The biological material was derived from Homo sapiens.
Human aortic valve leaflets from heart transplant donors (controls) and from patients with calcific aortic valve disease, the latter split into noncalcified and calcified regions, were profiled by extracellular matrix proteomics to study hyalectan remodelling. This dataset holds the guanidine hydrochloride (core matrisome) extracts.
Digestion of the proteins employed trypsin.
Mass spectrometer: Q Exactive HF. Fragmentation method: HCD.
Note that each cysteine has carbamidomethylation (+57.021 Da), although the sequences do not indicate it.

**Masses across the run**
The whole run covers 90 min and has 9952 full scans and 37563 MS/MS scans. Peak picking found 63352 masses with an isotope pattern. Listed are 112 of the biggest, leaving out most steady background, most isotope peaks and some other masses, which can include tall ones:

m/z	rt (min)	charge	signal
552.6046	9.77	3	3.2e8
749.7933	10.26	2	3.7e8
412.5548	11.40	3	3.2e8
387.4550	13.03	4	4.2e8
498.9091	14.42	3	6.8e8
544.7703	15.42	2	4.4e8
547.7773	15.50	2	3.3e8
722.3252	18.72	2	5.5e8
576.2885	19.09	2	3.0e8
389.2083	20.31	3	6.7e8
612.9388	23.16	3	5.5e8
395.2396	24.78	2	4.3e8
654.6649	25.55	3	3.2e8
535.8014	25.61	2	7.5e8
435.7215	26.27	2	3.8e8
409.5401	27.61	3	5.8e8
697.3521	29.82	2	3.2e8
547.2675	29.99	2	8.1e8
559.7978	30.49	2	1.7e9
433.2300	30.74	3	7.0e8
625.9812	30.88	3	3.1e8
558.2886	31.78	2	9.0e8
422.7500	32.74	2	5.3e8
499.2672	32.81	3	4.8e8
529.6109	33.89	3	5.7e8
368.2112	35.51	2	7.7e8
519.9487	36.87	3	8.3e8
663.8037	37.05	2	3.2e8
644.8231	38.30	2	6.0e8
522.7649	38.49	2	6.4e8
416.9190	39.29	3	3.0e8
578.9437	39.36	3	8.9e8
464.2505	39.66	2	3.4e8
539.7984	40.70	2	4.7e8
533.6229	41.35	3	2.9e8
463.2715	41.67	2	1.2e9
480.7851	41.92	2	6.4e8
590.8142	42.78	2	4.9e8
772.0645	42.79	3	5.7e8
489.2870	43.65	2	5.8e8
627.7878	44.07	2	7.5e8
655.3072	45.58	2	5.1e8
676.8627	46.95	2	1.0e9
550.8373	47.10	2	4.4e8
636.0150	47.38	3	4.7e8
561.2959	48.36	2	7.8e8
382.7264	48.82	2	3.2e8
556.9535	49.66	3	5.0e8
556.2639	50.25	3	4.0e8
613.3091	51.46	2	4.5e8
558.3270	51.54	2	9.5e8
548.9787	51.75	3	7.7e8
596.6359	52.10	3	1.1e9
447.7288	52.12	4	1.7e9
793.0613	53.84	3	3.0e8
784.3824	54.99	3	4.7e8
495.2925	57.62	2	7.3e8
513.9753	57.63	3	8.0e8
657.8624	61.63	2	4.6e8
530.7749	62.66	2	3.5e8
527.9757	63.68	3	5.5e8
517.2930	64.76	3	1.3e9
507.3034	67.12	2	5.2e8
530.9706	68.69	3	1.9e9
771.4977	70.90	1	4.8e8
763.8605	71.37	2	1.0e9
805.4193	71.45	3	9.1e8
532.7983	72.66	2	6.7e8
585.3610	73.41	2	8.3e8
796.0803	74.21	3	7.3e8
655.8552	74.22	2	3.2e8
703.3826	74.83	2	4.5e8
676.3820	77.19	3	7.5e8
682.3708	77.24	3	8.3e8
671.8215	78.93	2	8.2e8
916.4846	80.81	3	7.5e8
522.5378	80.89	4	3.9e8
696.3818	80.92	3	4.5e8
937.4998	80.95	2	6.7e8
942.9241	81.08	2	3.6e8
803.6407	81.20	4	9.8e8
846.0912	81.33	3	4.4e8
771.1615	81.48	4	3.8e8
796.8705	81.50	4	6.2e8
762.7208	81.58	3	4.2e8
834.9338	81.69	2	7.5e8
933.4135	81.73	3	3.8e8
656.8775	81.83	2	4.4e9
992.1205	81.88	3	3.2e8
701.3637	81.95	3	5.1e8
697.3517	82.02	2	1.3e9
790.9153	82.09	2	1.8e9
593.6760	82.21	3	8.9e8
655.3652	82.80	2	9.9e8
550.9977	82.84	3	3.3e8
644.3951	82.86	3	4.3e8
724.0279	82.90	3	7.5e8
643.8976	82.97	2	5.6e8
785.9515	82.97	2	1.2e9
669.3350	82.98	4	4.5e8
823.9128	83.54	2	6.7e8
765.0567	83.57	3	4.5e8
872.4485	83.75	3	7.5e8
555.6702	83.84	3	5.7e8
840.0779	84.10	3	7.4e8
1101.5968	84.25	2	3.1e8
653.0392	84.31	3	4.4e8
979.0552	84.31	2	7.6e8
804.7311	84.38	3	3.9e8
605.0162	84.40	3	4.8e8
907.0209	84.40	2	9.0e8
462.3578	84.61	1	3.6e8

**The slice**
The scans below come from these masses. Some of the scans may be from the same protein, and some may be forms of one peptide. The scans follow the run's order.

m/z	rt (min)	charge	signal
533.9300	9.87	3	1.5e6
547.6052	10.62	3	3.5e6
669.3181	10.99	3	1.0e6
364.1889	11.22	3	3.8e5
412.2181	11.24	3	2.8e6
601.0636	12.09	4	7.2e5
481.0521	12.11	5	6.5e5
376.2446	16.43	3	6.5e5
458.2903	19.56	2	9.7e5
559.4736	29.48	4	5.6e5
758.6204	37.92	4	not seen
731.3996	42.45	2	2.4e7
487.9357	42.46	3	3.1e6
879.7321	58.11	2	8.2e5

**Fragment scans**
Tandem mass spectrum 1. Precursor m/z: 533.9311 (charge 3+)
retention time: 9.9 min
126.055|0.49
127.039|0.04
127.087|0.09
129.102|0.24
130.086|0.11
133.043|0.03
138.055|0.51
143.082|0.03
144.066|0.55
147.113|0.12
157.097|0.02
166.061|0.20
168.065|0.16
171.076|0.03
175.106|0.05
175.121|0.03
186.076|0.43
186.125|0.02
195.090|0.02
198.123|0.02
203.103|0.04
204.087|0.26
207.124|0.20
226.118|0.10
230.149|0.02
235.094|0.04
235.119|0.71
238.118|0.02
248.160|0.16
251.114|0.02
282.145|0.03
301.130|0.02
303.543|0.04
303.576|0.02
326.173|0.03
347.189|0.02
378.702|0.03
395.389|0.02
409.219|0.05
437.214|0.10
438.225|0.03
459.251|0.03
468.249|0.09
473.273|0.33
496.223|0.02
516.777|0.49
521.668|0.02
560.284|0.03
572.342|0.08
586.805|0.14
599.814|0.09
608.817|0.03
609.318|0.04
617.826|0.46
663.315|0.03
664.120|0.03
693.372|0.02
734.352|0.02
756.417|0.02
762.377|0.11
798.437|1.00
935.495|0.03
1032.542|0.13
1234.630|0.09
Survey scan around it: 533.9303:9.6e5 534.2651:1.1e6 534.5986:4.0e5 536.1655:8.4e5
What each peak is:
y_1+ 147.113
y_2+ 248.160
y_4+ 473.273
y_5+ 572.342
y_7+ 798.437
y_8+ 935.495
y_8++ 468.249
y_9+ 1032.542
y_9++ 516.777
b_2+ 203.103
b_4+ 437.214
b_6+ 663.315
b_7+ 762.377
y_1-H2O+ 129.102
y_1-NH3+ 130.086
y_2-H2O+ 230.149
y_8-H2O++ 459.251
b_3-H2O+ 282.145
a_2+ 175.106
a_4+ 409.219
HexNAc fragment oxonium 138.055
HexNAc fragment oxonium 144.066
HexNAc-2H2O oxonium 168.065
HexNAc-H2O oxonium 186.076
HexNAc oxonium 204.087
Y0++ 617.826
internal-PQ-CO 198.123
internal-PH-CO 207.124
internal-PQ 226.118
internal-PH 235.119
internal-PEV 326.173
internal-PHPEV 560.284
Top candidate: TTPHPEVPQTK with O-linked sugar of composition HexNAc1Hex1 (+365.132 Da); the site is not settled (confidence 0.90)
Source protein: Isoform 4 of Target of Nesh-SH3 (ABI3BP, Q7Z7G0-4)

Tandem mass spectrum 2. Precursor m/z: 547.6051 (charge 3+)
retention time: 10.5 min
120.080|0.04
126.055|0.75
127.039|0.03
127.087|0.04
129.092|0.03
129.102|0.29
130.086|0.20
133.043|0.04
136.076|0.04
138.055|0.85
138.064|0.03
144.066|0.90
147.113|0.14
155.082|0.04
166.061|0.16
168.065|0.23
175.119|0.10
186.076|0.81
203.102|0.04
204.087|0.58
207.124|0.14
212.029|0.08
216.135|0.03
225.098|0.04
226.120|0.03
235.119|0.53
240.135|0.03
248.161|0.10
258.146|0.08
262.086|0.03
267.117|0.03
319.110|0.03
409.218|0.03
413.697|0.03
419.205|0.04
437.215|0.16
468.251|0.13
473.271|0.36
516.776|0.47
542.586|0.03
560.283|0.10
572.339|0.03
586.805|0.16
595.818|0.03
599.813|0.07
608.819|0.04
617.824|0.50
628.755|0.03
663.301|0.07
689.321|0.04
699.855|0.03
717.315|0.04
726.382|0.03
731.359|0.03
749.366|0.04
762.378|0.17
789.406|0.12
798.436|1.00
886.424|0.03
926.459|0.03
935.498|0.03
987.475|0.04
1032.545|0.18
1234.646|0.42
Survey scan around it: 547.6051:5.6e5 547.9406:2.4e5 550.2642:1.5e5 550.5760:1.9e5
What each peak is:
y_1+ 147.113
y_2+ 248.161
y_4+ 473.271
y_5+ 572.339
y_7+ 798.436
y_8+ 935.498
y_8++ 468.251
y_9+ 1032.545
y_9++ 516.776
b_2+ 203.102
b_4+ 437.215
b_7+ 762.378
y_1-H2O+ 129.102
y_1-NH3+ 130.086
b_4-H2O+ 419.205
a_4+ 409.218
HexNAc fragment oxonium 138.055
HexNAc fragment oxonium 144.066
HexNAc-2H2O oxonium 168.065
HexNAc-H2O oxonium 186.076
HexNAc oxonium 204.087
Y0++ 617.824
Y0+ 1234.646
internal-PH-CO 207.124
internal-PQ 226.120
internal-PH 235.119
internal-PHPEV 560.283
Top candidate: TTPHPEVPQTK and O-linked sugar of composition HexNAc2 (+406.159 Da), position not fixed by the fragments (confidence 0.90)
Source protein: Isoform 4 of Target of Nesh-SH3 (ABI3BP, Q7Z7G0-4)

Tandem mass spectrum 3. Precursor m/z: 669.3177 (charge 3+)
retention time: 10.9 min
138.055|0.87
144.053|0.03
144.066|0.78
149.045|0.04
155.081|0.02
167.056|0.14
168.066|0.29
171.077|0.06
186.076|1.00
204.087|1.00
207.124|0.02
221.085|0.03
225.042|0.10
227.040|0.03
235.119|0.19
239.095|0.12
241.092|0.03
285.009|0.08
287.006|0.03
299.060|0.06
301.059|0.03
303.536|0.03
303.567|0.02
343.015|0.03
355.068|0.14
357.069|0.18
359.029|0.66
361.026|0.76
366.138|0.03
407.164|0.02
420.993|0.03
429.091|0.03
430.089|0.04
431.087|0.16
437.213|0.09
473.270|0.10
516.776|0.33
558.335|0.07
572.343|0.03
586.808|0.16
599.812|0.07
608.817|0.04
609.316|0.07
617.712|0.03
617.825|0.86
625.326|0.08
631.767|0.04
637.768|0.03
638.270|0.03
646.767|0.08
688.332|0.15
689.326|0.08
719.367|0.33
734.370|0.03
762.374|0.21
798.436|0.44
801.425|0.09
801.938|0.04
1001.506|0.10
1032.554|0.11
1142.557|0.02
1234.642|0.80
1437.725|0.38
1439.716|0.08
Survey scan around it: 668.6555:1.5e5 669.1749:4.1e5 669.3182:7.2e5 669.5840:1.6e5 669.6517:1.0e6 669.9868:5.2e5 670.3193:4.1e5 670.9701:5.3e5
What each peak is:
y_4+ 473.270
y_5+ 572.343
y_7+ 798.436
y_9+ 1032.554
y_9++ 516.776
b_4+ 437.213
b_7+ 762.374
HexNAc fragment oxonium 138.055
HexNAc fragment oxonium 144.066
HexNAc-2H2O oxonium 168.066
HexNAc-H2O oxonium 186.076
HexNAc oxonium 204.087
HexHexNAc oxonium 366.138
Y0++ 617.825
Y1++ 719.367
Y0+ 1234.642
Y1+ 1437.725
internal-PH-CO 207.124
internal-PH 235.119
Top candidate: TTPHPEVPQTK + O-linked sugar of composition HexNAc3Hex1 (+771.291 Da) (site open) (confidence 0.90)
Source protein: Isoform 4 of Target of Nesh-SH3 (ABI3BP, Q7Z7G0-4)

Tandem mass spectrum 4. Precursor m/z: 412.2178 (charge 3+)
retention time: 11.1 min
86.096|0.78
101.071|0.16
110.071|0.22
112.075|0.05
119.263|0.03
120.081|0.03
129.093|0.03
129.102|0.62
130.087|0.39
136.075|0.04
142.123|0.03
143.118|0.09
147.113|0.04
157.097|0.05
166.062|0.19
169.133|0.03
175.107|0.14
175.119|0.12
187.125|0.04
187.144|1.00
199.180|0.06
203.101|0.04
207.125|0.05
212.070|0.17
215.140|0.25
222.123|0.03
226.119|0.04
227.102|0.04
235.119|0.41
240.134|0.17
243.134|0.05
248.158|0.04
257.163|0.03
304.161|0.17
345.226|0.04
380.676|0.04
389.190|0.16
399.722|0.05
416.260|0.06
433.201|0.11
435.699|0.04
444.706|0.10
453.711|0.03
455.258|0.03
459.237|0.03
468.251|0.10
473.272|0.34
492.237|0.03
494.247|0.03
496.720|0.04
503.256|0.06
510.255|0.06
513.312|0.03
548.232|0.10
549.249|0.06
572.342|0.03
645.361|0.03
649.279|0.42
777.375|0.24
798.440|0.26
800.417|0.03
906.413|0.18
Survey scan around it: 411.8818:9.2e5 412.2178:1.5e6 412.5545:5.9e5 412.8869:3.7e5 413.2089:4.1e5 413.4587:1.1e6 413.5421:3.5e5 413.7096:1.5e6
What each peak is:
y_1+ 147.113
y_2+ 248.158
y_4+ 473.272
y_5+ 572.342
y_7+ 798.440
y_7++ 399.722
y_8++ 468.251
b_2+ 203.101
b_9++ 494.247
y_1-H2O+ 129.102
y_1-NH3+ 130.087
y_4-H2O+ 455.258
a_2+ 175.107
imm Q 101.071
imm H 110.071
Top candidate: TTPHPEVPQTK (confidence 0.99)
Source protein: Isoform 4 of Target of Nesh-SH3 (ABI3BP, Q7Z7G0-4)

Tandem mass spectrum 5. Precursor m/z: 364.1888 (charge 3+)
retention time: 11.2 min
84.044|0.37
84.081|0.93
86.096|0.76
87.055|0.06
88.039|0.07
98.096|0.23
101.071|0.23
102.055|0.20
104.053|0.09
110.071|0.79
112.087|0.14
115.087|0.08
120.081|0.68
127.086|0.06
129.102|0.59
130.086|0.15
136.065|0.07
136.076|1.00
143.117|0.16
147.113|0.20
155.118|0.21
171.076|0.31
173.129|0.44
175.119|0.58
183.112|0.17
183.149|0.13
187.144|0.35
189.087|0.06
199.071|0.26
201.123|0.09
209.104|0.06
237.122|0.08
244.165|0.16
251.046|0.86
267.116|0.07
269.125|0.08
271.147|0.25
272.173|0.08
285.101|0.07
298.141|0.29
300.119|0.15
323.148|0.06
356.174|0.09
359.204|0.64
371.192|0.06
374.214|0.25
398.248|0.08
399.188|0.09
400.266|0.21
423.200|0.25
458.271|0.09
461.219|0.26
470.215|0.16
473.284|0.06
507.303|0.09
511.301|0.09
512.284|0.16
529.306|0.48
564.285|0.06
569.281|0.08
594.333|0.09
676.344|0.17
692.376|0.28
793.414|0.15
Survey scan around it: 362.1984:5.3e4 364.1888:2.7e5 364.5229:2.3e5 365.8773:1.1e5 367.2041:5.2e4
What each peak is:
y_1+ 147.113
y_2+ 244.165
y_3+ 400.266
y_4+ 529.306
y_5+ 692.376
y_6+ 793.414
b_2+ 183.112
b_3+ 298.141
b_4+ 399.188
y_1-H2O+ 129.102
y_1-NH3+ 130.086
y_4-H2O+ 511.301
y_4-NH3+ 512.284
a_1+ 98.096
a_2+ 155.118
a_4+ 371.192
imm E-H2O 84.044
imm K-NH3 84.081
imm D 88.039
imm E 102.055
imm R-NH3 112.087
imm Y 136.076
Top candidate: (+26)-VGDTYERPK (confidence 0.85)
Source protein: Fibronectin (FN1, P02751)

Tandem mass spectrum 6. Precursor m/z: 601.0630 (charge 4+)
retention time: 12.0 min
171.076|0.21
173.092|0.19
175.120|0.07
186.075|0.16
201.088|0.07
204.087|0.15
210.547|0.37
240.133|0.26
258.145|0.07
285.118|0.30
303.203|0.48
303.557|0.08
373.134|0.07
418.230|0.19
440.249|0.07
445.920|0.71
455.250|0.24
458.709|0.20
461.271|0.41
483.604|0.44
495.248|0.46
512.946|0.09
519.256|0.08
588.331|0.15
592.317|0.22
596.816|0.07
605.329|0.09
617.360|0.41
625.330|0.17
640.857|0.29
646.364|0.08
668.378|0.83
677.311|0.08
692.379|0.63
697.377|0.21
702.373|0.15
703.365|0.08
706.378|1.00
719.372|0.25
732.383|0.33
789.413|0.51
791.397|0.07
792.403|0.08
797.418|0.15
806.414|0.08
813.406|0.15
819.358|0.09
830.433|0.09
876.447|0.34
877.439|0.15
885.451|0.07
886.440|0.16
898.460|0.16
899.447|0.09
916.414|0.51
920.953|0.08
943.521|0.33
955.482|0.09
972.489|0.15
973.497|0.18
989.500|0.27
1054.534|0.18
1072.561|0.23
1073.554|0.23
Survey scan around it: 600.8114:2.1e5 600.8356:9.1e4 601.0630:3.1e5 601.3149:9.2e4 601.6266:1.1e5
What each peak is:
y_3+ 303.203
y_5+ 461.271
y_7+ 617.360
y_8+ 732.383
y_9+ 789.413
y_10+ 876.447
y_11+ 973.497
b_12++ 640.857
b_15++ 806.414
b_18++ 920.953
y_11-H2O+ 955.482
b_7-NH3+ 797.418
internal-VGT-H2O 240.133
internal-VGT 258.145
Top candidate: TTTRPTRPKPSGM(ox)PSGN(deam)GVGTGVK at M+1 (confidence 0.70)
Source protein: Isoform 4 of Target of Nesh-SH3 (ABI3BP, Q7Z7G0-4) (or a close relative), if the peptide is right

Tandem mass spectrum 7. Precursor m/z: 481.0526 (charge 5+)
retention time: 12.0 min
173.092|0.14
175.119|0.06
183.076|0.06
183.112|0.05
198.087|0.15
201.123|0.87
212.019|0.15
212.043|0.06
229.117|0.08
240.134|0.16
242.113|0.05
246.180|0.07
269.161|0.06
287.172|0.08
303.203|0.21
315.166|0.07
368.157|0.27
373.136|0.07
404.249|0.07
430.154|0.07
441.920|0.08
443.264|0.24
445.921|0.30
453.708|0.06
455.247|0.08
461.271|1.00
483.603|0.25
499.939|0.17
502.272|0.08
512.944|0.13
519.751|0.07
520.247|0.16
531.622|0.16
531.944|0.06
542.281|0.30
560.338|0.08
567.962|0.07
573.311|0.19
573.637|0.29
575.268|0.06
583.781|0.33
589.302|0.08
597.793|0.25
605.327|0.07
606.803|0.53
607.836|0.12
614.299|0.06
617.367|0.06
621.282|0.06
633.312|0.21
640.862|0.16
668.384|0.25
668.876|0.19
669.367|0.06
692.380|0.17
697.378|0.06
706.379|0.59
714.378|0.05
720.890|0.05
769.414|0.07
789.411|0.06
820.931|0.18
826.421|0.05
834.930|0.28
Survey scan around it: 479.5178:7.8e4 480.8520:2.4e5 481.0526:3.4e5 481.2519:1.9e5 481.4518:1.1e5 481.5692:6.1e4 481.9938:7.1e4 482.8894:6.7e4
What each peak is:
y_2+ 246.180
y_3+ 303.203
y_4+ 404.249
y_5+ 461.271
y_6+ 560.338
y_7+ 617.367
y_9+ 789.411
b_12++ 640.862
b_13++ 714.378
b_16++ 834.930
b_18+++ 614.299
y_5-H2O+ 443.264
b_16-NH3++ 826.421
internal-PSG 242.113
internal-GVGT 315.166
Top candidate: TTTRPTRPKPSGM(ox)PSGN(deam)GVGTGVK at M+1 (confidence 0.90)
Source protein: Isoform 4 of Target of Nesh-SH3 (ABI3BP, Q7Z7G0-4) (or a close relative)

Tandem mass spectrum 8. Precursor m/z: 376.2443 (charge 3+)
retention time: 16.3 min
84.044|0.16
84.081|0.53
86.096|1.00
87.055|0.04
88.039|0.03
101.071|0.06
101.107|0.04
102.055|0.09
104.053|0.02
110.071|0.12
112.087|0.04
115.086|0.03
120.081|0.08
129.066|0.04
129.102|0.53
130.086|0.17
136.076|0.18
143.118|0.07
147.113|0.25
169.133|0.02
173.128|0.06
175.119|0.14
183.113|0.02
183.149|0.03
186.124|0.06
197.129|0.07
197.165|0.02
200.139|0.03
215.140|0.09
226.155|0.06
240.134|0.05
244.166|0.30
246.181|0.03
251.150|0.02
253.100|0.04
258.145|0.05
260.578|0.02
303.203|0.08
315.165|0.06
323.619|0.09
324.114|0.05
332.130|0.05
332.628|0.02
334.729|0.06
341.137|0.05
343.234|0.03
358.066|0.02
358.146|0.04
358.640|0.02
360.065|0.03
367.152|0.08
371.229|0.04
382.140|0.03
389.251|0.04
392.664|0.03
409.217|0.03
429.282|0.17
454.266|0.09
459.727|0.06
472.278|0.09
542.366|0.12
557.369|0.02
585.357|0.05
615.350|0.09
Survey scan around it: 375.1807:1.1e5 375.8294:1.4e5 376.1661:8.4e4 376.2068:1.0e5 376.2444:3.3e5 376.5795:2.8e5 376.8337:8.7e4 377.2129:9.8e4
What each peak is:
y_1+ 147.113
y_2+ 244.166
y_4+ 429.282
y_5+ 542.366
b_2+ 258.145
b_3+ 371.229
b_4+ 472.278
b_5+ 585.357
y_1-H2O+ 129.102
y_1-NH3+ 130.086
y_2-H2O+ 226.155
b_2-H2O+ 240.134
b_4-H2O+ 454.266
a_1+ 101.107
a_3+ 343.234
a_5+ 557.369
imm E-H2O 84.044
imm K-NH3 84.081
imm L/I 86.096
imm E 102.055
Top candidate: KELTLLGKPK (confidence 0.99)
Source protein: Transcription factor A, mitochondrial (TFAM, Q00059)

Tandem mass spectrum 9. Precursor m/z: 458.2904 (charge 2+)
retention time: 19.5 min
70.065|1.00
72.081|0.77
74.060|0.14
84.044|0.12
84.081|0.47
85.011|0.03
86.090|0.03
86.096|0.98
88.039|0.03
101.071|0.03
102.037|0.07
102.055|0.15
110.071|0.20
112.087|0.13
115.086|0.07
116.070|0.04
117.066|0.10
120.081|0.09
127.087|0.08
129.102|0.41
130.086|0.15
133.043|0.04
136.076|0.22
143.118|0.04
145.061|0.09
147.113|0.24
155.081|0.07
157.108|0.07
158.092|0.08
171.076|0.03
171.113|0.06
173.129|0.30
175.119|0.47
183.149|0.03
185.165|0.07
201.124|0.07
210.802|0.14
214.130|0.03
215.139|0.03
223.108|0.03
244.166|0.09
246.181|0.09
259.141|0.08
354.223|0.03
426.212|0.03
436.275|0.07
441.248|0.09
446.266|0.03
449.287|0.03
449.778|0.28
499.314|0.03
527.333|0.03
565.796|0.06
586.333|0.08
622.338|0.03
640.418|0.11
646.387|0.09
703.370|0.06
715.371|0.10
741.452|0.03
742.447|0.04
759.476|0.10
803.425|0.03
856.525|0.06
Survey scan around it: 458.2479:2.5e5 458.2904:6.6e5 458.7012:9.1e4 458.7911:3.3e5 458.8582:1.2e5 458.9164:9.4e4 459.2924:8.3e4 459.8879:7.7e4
What each peak is:
y_1+ 175.119
y_4+ 446.266
y_6+ 646.387
y_7+ 759.476
b_5+ 527.333
b_6+ 640.418
b_7+ 741.452
y_1-H2O+ 157.108
y_1-NH3+ 158.092
y_2-NH3+ 259.141
y_7-NH3+ 742.447
p-H2O++ 449.287
p-NH3++ 449.778
imm V 72.081
imm T 74.060
imm L/I 86.096
imm R-NH3 112.087
Top candidate: RLTVGLTR (confidence 0.85)
Source protein: Fibronectin (FN1, P02751)

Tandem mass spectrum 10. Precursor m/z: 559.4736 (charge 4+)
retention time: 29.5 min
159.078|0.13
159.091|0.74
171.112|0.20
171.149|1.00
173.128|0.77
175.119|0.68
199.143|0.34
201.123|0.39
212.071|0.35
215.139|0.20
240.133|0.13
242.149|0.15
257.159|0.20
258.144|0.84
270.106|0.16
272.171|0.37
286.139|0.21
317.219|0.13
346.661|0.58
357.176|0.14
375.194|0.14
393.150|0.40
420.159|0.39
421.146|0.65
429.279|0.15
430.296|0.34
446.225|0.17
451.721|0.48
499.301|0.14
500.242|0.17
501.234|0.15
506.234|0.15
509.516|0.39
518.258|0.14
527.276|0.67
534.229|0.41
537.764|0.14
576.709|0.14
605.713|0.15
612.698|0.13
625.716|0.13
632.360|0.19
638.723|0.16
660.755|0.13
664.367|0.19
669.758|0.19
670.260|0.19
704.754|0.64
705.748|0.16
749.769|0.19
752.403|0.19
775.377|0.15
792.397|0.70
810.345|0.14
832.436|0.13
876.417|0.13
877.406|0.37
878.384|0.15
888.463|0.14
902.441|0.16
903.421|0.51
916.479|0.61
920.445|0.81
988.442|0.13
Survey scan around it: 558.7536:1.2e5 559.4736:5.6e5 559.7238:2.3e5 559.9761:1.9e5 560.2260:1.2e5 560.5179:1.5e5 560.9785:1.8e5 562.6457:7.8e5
What each peak is:
y_4+ 518.258
y_11++ 669.758
y_12++ 749.769
y_2-H2O+ 257.159
y_2-NH3+ 258.144
y_4-H2O+ 500.242
y_4-NH3+ 501.234
y_11-H2O++ 660.755
b_4-H2O+ 420.159
b_4-NH3+ 421.146
b_5-NH3+ 534.229
imm W 159.091
y_11++ iso1 670.260
Top candidate: QDGHLWCSTTSNYEQDQK with a calcium ion in place of two protons (+37.947 Da); the site is not settled (confidence 0.40)
Source protein: Fibronectin (FN1, P02751), if the peptide is right

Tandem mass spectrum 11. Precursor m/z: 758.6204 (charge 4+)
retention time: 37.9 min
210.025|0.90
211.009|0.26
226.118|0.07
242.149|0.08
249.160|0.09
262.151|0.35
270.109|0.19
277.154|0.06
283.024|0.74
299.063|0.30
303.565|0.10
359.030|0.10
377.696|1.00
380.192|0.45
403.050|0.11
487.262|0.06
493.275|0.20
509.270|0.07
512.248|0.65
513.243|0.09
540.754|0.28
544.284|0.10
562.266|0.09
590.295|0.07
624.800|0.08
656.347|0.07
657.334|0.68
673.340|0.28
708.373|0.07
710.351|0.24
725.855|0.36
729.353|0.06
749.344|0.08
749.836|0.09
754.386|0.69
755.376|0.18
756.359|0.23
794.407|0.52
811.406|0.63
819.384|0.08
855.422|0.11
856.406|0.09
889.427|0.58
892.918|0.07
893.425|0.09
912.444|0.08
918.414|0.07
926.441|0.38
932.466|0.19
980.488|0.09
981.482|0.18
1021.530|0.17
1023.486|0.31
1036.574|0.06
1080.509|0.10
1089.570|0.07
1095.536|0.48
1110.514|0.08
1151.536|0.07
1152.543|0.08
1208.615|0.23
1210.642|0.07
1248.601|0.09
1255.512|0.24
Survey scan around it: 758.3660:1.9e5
What each peak is: no ion series assigned
Top candidate: unassigned

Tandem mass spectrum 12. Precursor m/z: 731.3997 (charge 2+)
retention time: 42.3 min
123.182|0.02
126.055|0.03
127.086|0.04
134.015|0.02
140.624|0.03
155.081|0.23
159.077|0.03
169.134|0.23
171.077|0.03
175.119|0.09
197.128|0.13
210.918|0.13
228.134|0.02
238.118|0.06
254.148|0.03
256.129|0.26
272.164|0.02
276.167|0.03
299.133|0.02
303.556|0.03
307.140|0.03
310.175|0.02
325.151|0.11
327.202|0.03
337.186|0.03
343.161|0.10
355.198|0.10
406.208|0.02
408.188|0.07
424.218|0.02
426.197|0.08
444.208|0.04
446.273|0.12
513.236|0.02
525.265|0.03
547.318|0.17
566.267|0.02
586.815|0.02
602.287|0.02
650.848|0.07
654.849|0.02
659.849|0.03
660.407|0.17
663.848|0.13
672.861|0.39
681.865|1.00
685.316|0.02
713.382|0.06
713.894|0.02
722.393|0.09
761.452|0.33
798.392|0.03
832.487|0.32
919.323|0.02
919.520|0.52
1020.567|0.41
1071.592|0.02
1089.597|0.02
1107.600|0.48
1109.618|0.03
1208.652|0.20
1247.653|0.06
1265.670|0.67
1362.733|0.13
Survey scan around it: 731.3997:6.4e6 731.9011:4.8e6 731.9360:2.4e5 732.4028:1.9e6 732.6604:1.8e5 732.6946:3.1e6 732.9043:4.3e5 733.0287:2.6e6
What each peak is:
y_1+ 175.119
y_2+ 276.167
y_4+ 446.273
y_5+ 547.318
y_6+ 660.407
y_7+ 761.452
y_8+ 832.487
y_9+ 919.520
y_10+ 1020.567
y_11+ 1107.600
y_12+ 1208.652
y_13+ 1265.670
y_14+ 1362.733
y_14++ 681.865
b_2+ 197.128
b_3+ 254.148
b_4+ 355.198
y_11-H2O+ 1089.597
y_13-H2O+ 1247.653
y_14-H2O++ 672.861
b_4-H2O+ 337.186
b_5-H2O+ 424.218
b_6-H2O+ 525.265
a_2+ 169.134
a_4+ 327.202
p-H2O++ 722.393
internal-PG-CO 127.086
internal-PG 155.081
internal-GT 159.077
internal-PGT-H2O 238.118
internal-PGT 256.129
internal-PGTS 343.161
internal-PGTST 444.208
Top candidate: VPGTSTSATLTGLTR (confidence 0.99)
Source protein: Fibronectin (FN1, P02751)

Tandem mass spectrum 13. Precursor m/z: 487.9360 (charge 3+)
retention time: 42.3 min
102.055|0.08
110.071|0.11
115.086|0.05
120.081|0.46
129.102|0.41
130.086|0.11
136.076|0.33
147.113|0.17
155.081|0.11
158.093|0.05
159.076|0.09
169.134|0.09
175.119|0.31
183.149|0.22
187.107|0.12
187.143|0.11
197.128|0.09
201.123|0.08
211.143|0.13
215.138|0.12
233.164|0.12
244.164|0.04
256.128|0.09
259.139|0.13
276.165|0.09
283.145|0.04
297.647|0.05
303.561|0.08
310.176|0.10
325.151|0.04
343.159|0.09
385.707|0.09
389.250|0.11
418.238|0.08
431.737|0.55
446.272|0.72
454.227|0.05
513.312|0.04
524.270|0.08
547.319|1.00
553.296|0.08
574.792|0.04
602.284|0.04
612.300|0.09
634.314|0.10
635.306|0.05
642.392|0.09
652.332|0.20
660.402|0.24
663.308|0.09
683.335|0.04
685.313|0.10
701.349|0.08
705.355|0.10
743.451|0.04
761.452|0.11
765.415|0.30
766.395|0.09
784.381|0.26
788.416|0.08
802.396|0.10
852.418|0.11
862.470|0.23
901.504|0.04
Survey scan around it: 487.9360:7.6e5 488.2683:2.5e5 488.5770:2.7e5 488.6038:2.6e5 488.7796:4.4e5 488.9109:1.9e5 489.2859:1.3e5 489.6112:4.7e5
Same neutral mass as scan 12, at another charge and at about the same time. Recurring here: scan 12's b_2+, y_1+, y_2+, y_4+, y_5+, y_6+ and y_7+.
What each peak is:
y_1+ 175.119
y_2+ 276.165
y_3+ 389.250
y_4+ 446.272
y_5+ 547.319
y_6+ 660.402
y_7+ 761.452
b_2+ 197.128
b_8+ 701.349
b_9+ 802.396
y_1-NH3+ 158.093
y_2-NH3+ 259.139
y_6-H2O+ 642.392
y_9-H2O+ 901.504
b_7-H2O+ 612.300
b_8-H2O+ 683.335
b_9-H2O+ 784.381
a_2+ 169.134
internal-PGT 256.128
internal-PGTS 343.159
Top candidate: VPGTSTSATLTGLTR (confidence 0.99)
Source protein: Fibronectin (FN1, P02751)

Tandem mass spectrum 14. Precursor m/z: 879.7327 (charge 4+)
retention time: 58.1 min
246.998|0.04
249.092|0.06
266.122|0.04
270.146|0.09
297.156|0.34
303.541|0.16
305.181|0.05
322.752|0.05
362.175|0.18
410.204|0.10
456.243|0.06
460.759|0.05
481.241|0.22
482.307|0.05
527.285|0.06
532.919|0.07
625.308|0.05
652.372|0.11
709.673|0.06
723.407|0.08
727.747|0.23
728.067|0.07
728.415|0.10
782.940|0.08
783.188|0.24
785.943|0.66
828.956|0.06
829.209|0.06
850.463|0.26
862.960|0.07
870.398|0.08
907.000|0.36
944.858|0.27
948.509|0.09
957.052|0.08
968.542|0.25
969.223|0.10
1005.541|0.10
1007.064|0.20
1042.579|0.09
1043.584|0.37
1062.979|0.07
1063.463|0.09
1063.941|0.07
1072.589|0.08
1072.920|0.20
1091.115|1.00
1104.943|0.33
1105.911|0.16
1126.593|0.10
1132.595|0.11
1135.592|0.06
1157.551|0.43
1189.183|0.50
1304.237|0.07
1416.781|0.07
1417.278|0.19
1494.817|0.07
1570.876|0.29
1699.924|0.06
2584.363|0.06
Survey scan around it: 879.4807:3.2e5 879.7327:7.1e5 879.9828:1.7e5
What each peak is:
y_3+ 305.181
y_15+ 1570.876
y_15++ 785.943
y_16+ 1699.924
y_16++ 850.463
y_17++ 907.000
y_19++ 1007.064
y_20++ 1042.579
y_21++ 1091.115
y_21+++ 727.747
y_23++ 1189.183
y_27++ 1416.781
y_27+++ 944.858
y_28+++ 968.542
y_30+++ 1043.584
y_31+++ 1072.589
y_32+++ 1104.943
y_32++++ 828.956
y_14-H2O++ 728.415
internal-PAT 270.146
internal-PQA 297.156
internal-PSPQ 410.204
internal-PETK 456.243
internal-PSPQA 481.241
y_32++++ iso1 829.209
y_31+++ iso1 1072.920
y_27++ iso1 1417.278
Top candidate: TTPSPQAPETKPVPATVLEPVTLRPEASTTLASK at M+1 (confidence 0.90)
Source protein: Isoform 4 of Target of Nesh-SH3 (ABI3BP, Q7Z7G0-4)

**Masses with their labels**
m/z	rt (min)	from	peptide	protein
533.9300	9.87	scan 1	TTPHPEVPQTK with O-linked sugar of composition HexNAc1Hex1 (+365.132 Da) (unlocalised)	ABI3BP
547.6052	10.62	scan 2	TTPHPEVPQTK with O-linked sugar of composition HexNAc2 (+406.159 Da); the site is not settled	ABI3BP
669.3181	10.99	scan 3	TTPHPEVPQTK plus O-linked sugar of composition HexNAc3Hex1 (+771.291 Da), site not determined	ABI3BP
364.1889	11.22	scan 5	(+26)-VGDTYERPK	FN1
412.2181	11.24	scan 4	TTPHPEVPQTK	ABI3BP
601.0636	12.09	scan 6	TTTRPTRPKPSGM(ox)PSGN(deam)GVGTGVK at M+1 (uncertain)	ABI3BP (or a close relative), if the peptide is right
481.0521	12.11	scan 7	TTTRPTRPKPSGM(ox)PSGN(deam)GVGTGVK at M+1	ABI3BP (or a close relative)
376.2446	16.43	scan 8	KELTLLGKPK	TFAM
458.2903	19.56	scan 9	RLTVGLTR	FN1
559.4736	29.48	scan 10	QDGHLWCSTTSNYEQDQK, carrying a calcium ion in place of two protons (+37.947 Da) at an undetermined site (only a guess)	FN1, if the peptide is right
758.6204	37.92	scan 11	not assigned	-
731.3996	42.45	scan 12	VPGTSTSATLTGLTR	FN1
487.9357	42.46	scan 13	VPGTSTSATLTGLTR	FN1
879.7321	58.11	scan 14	TTPSPQAPETKPVPATVLEPVTLRPEASTTLASK at M+1	ABI3BP

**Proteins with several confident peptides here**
- Scans 1, 2, 3, 4, 7 and 14: 3 peptides of Isoform 4 of Target of Nesh-SH3 (ABI3BP, Q7Z7G0-4). These scans cover residues 82-92, 158-191 and 365-388 of its 784 residues. 1 of the peptides could also come from a close relative. Scan 6 may belong here too.
- Scans 5, 9, 12 and 13: 3 peptides of Fibronectin (FN1, P02751). These scans cover residues 108-116, 1028-1035 and 2241-2255 of its 2477 residues. Scan 10 may belong here too.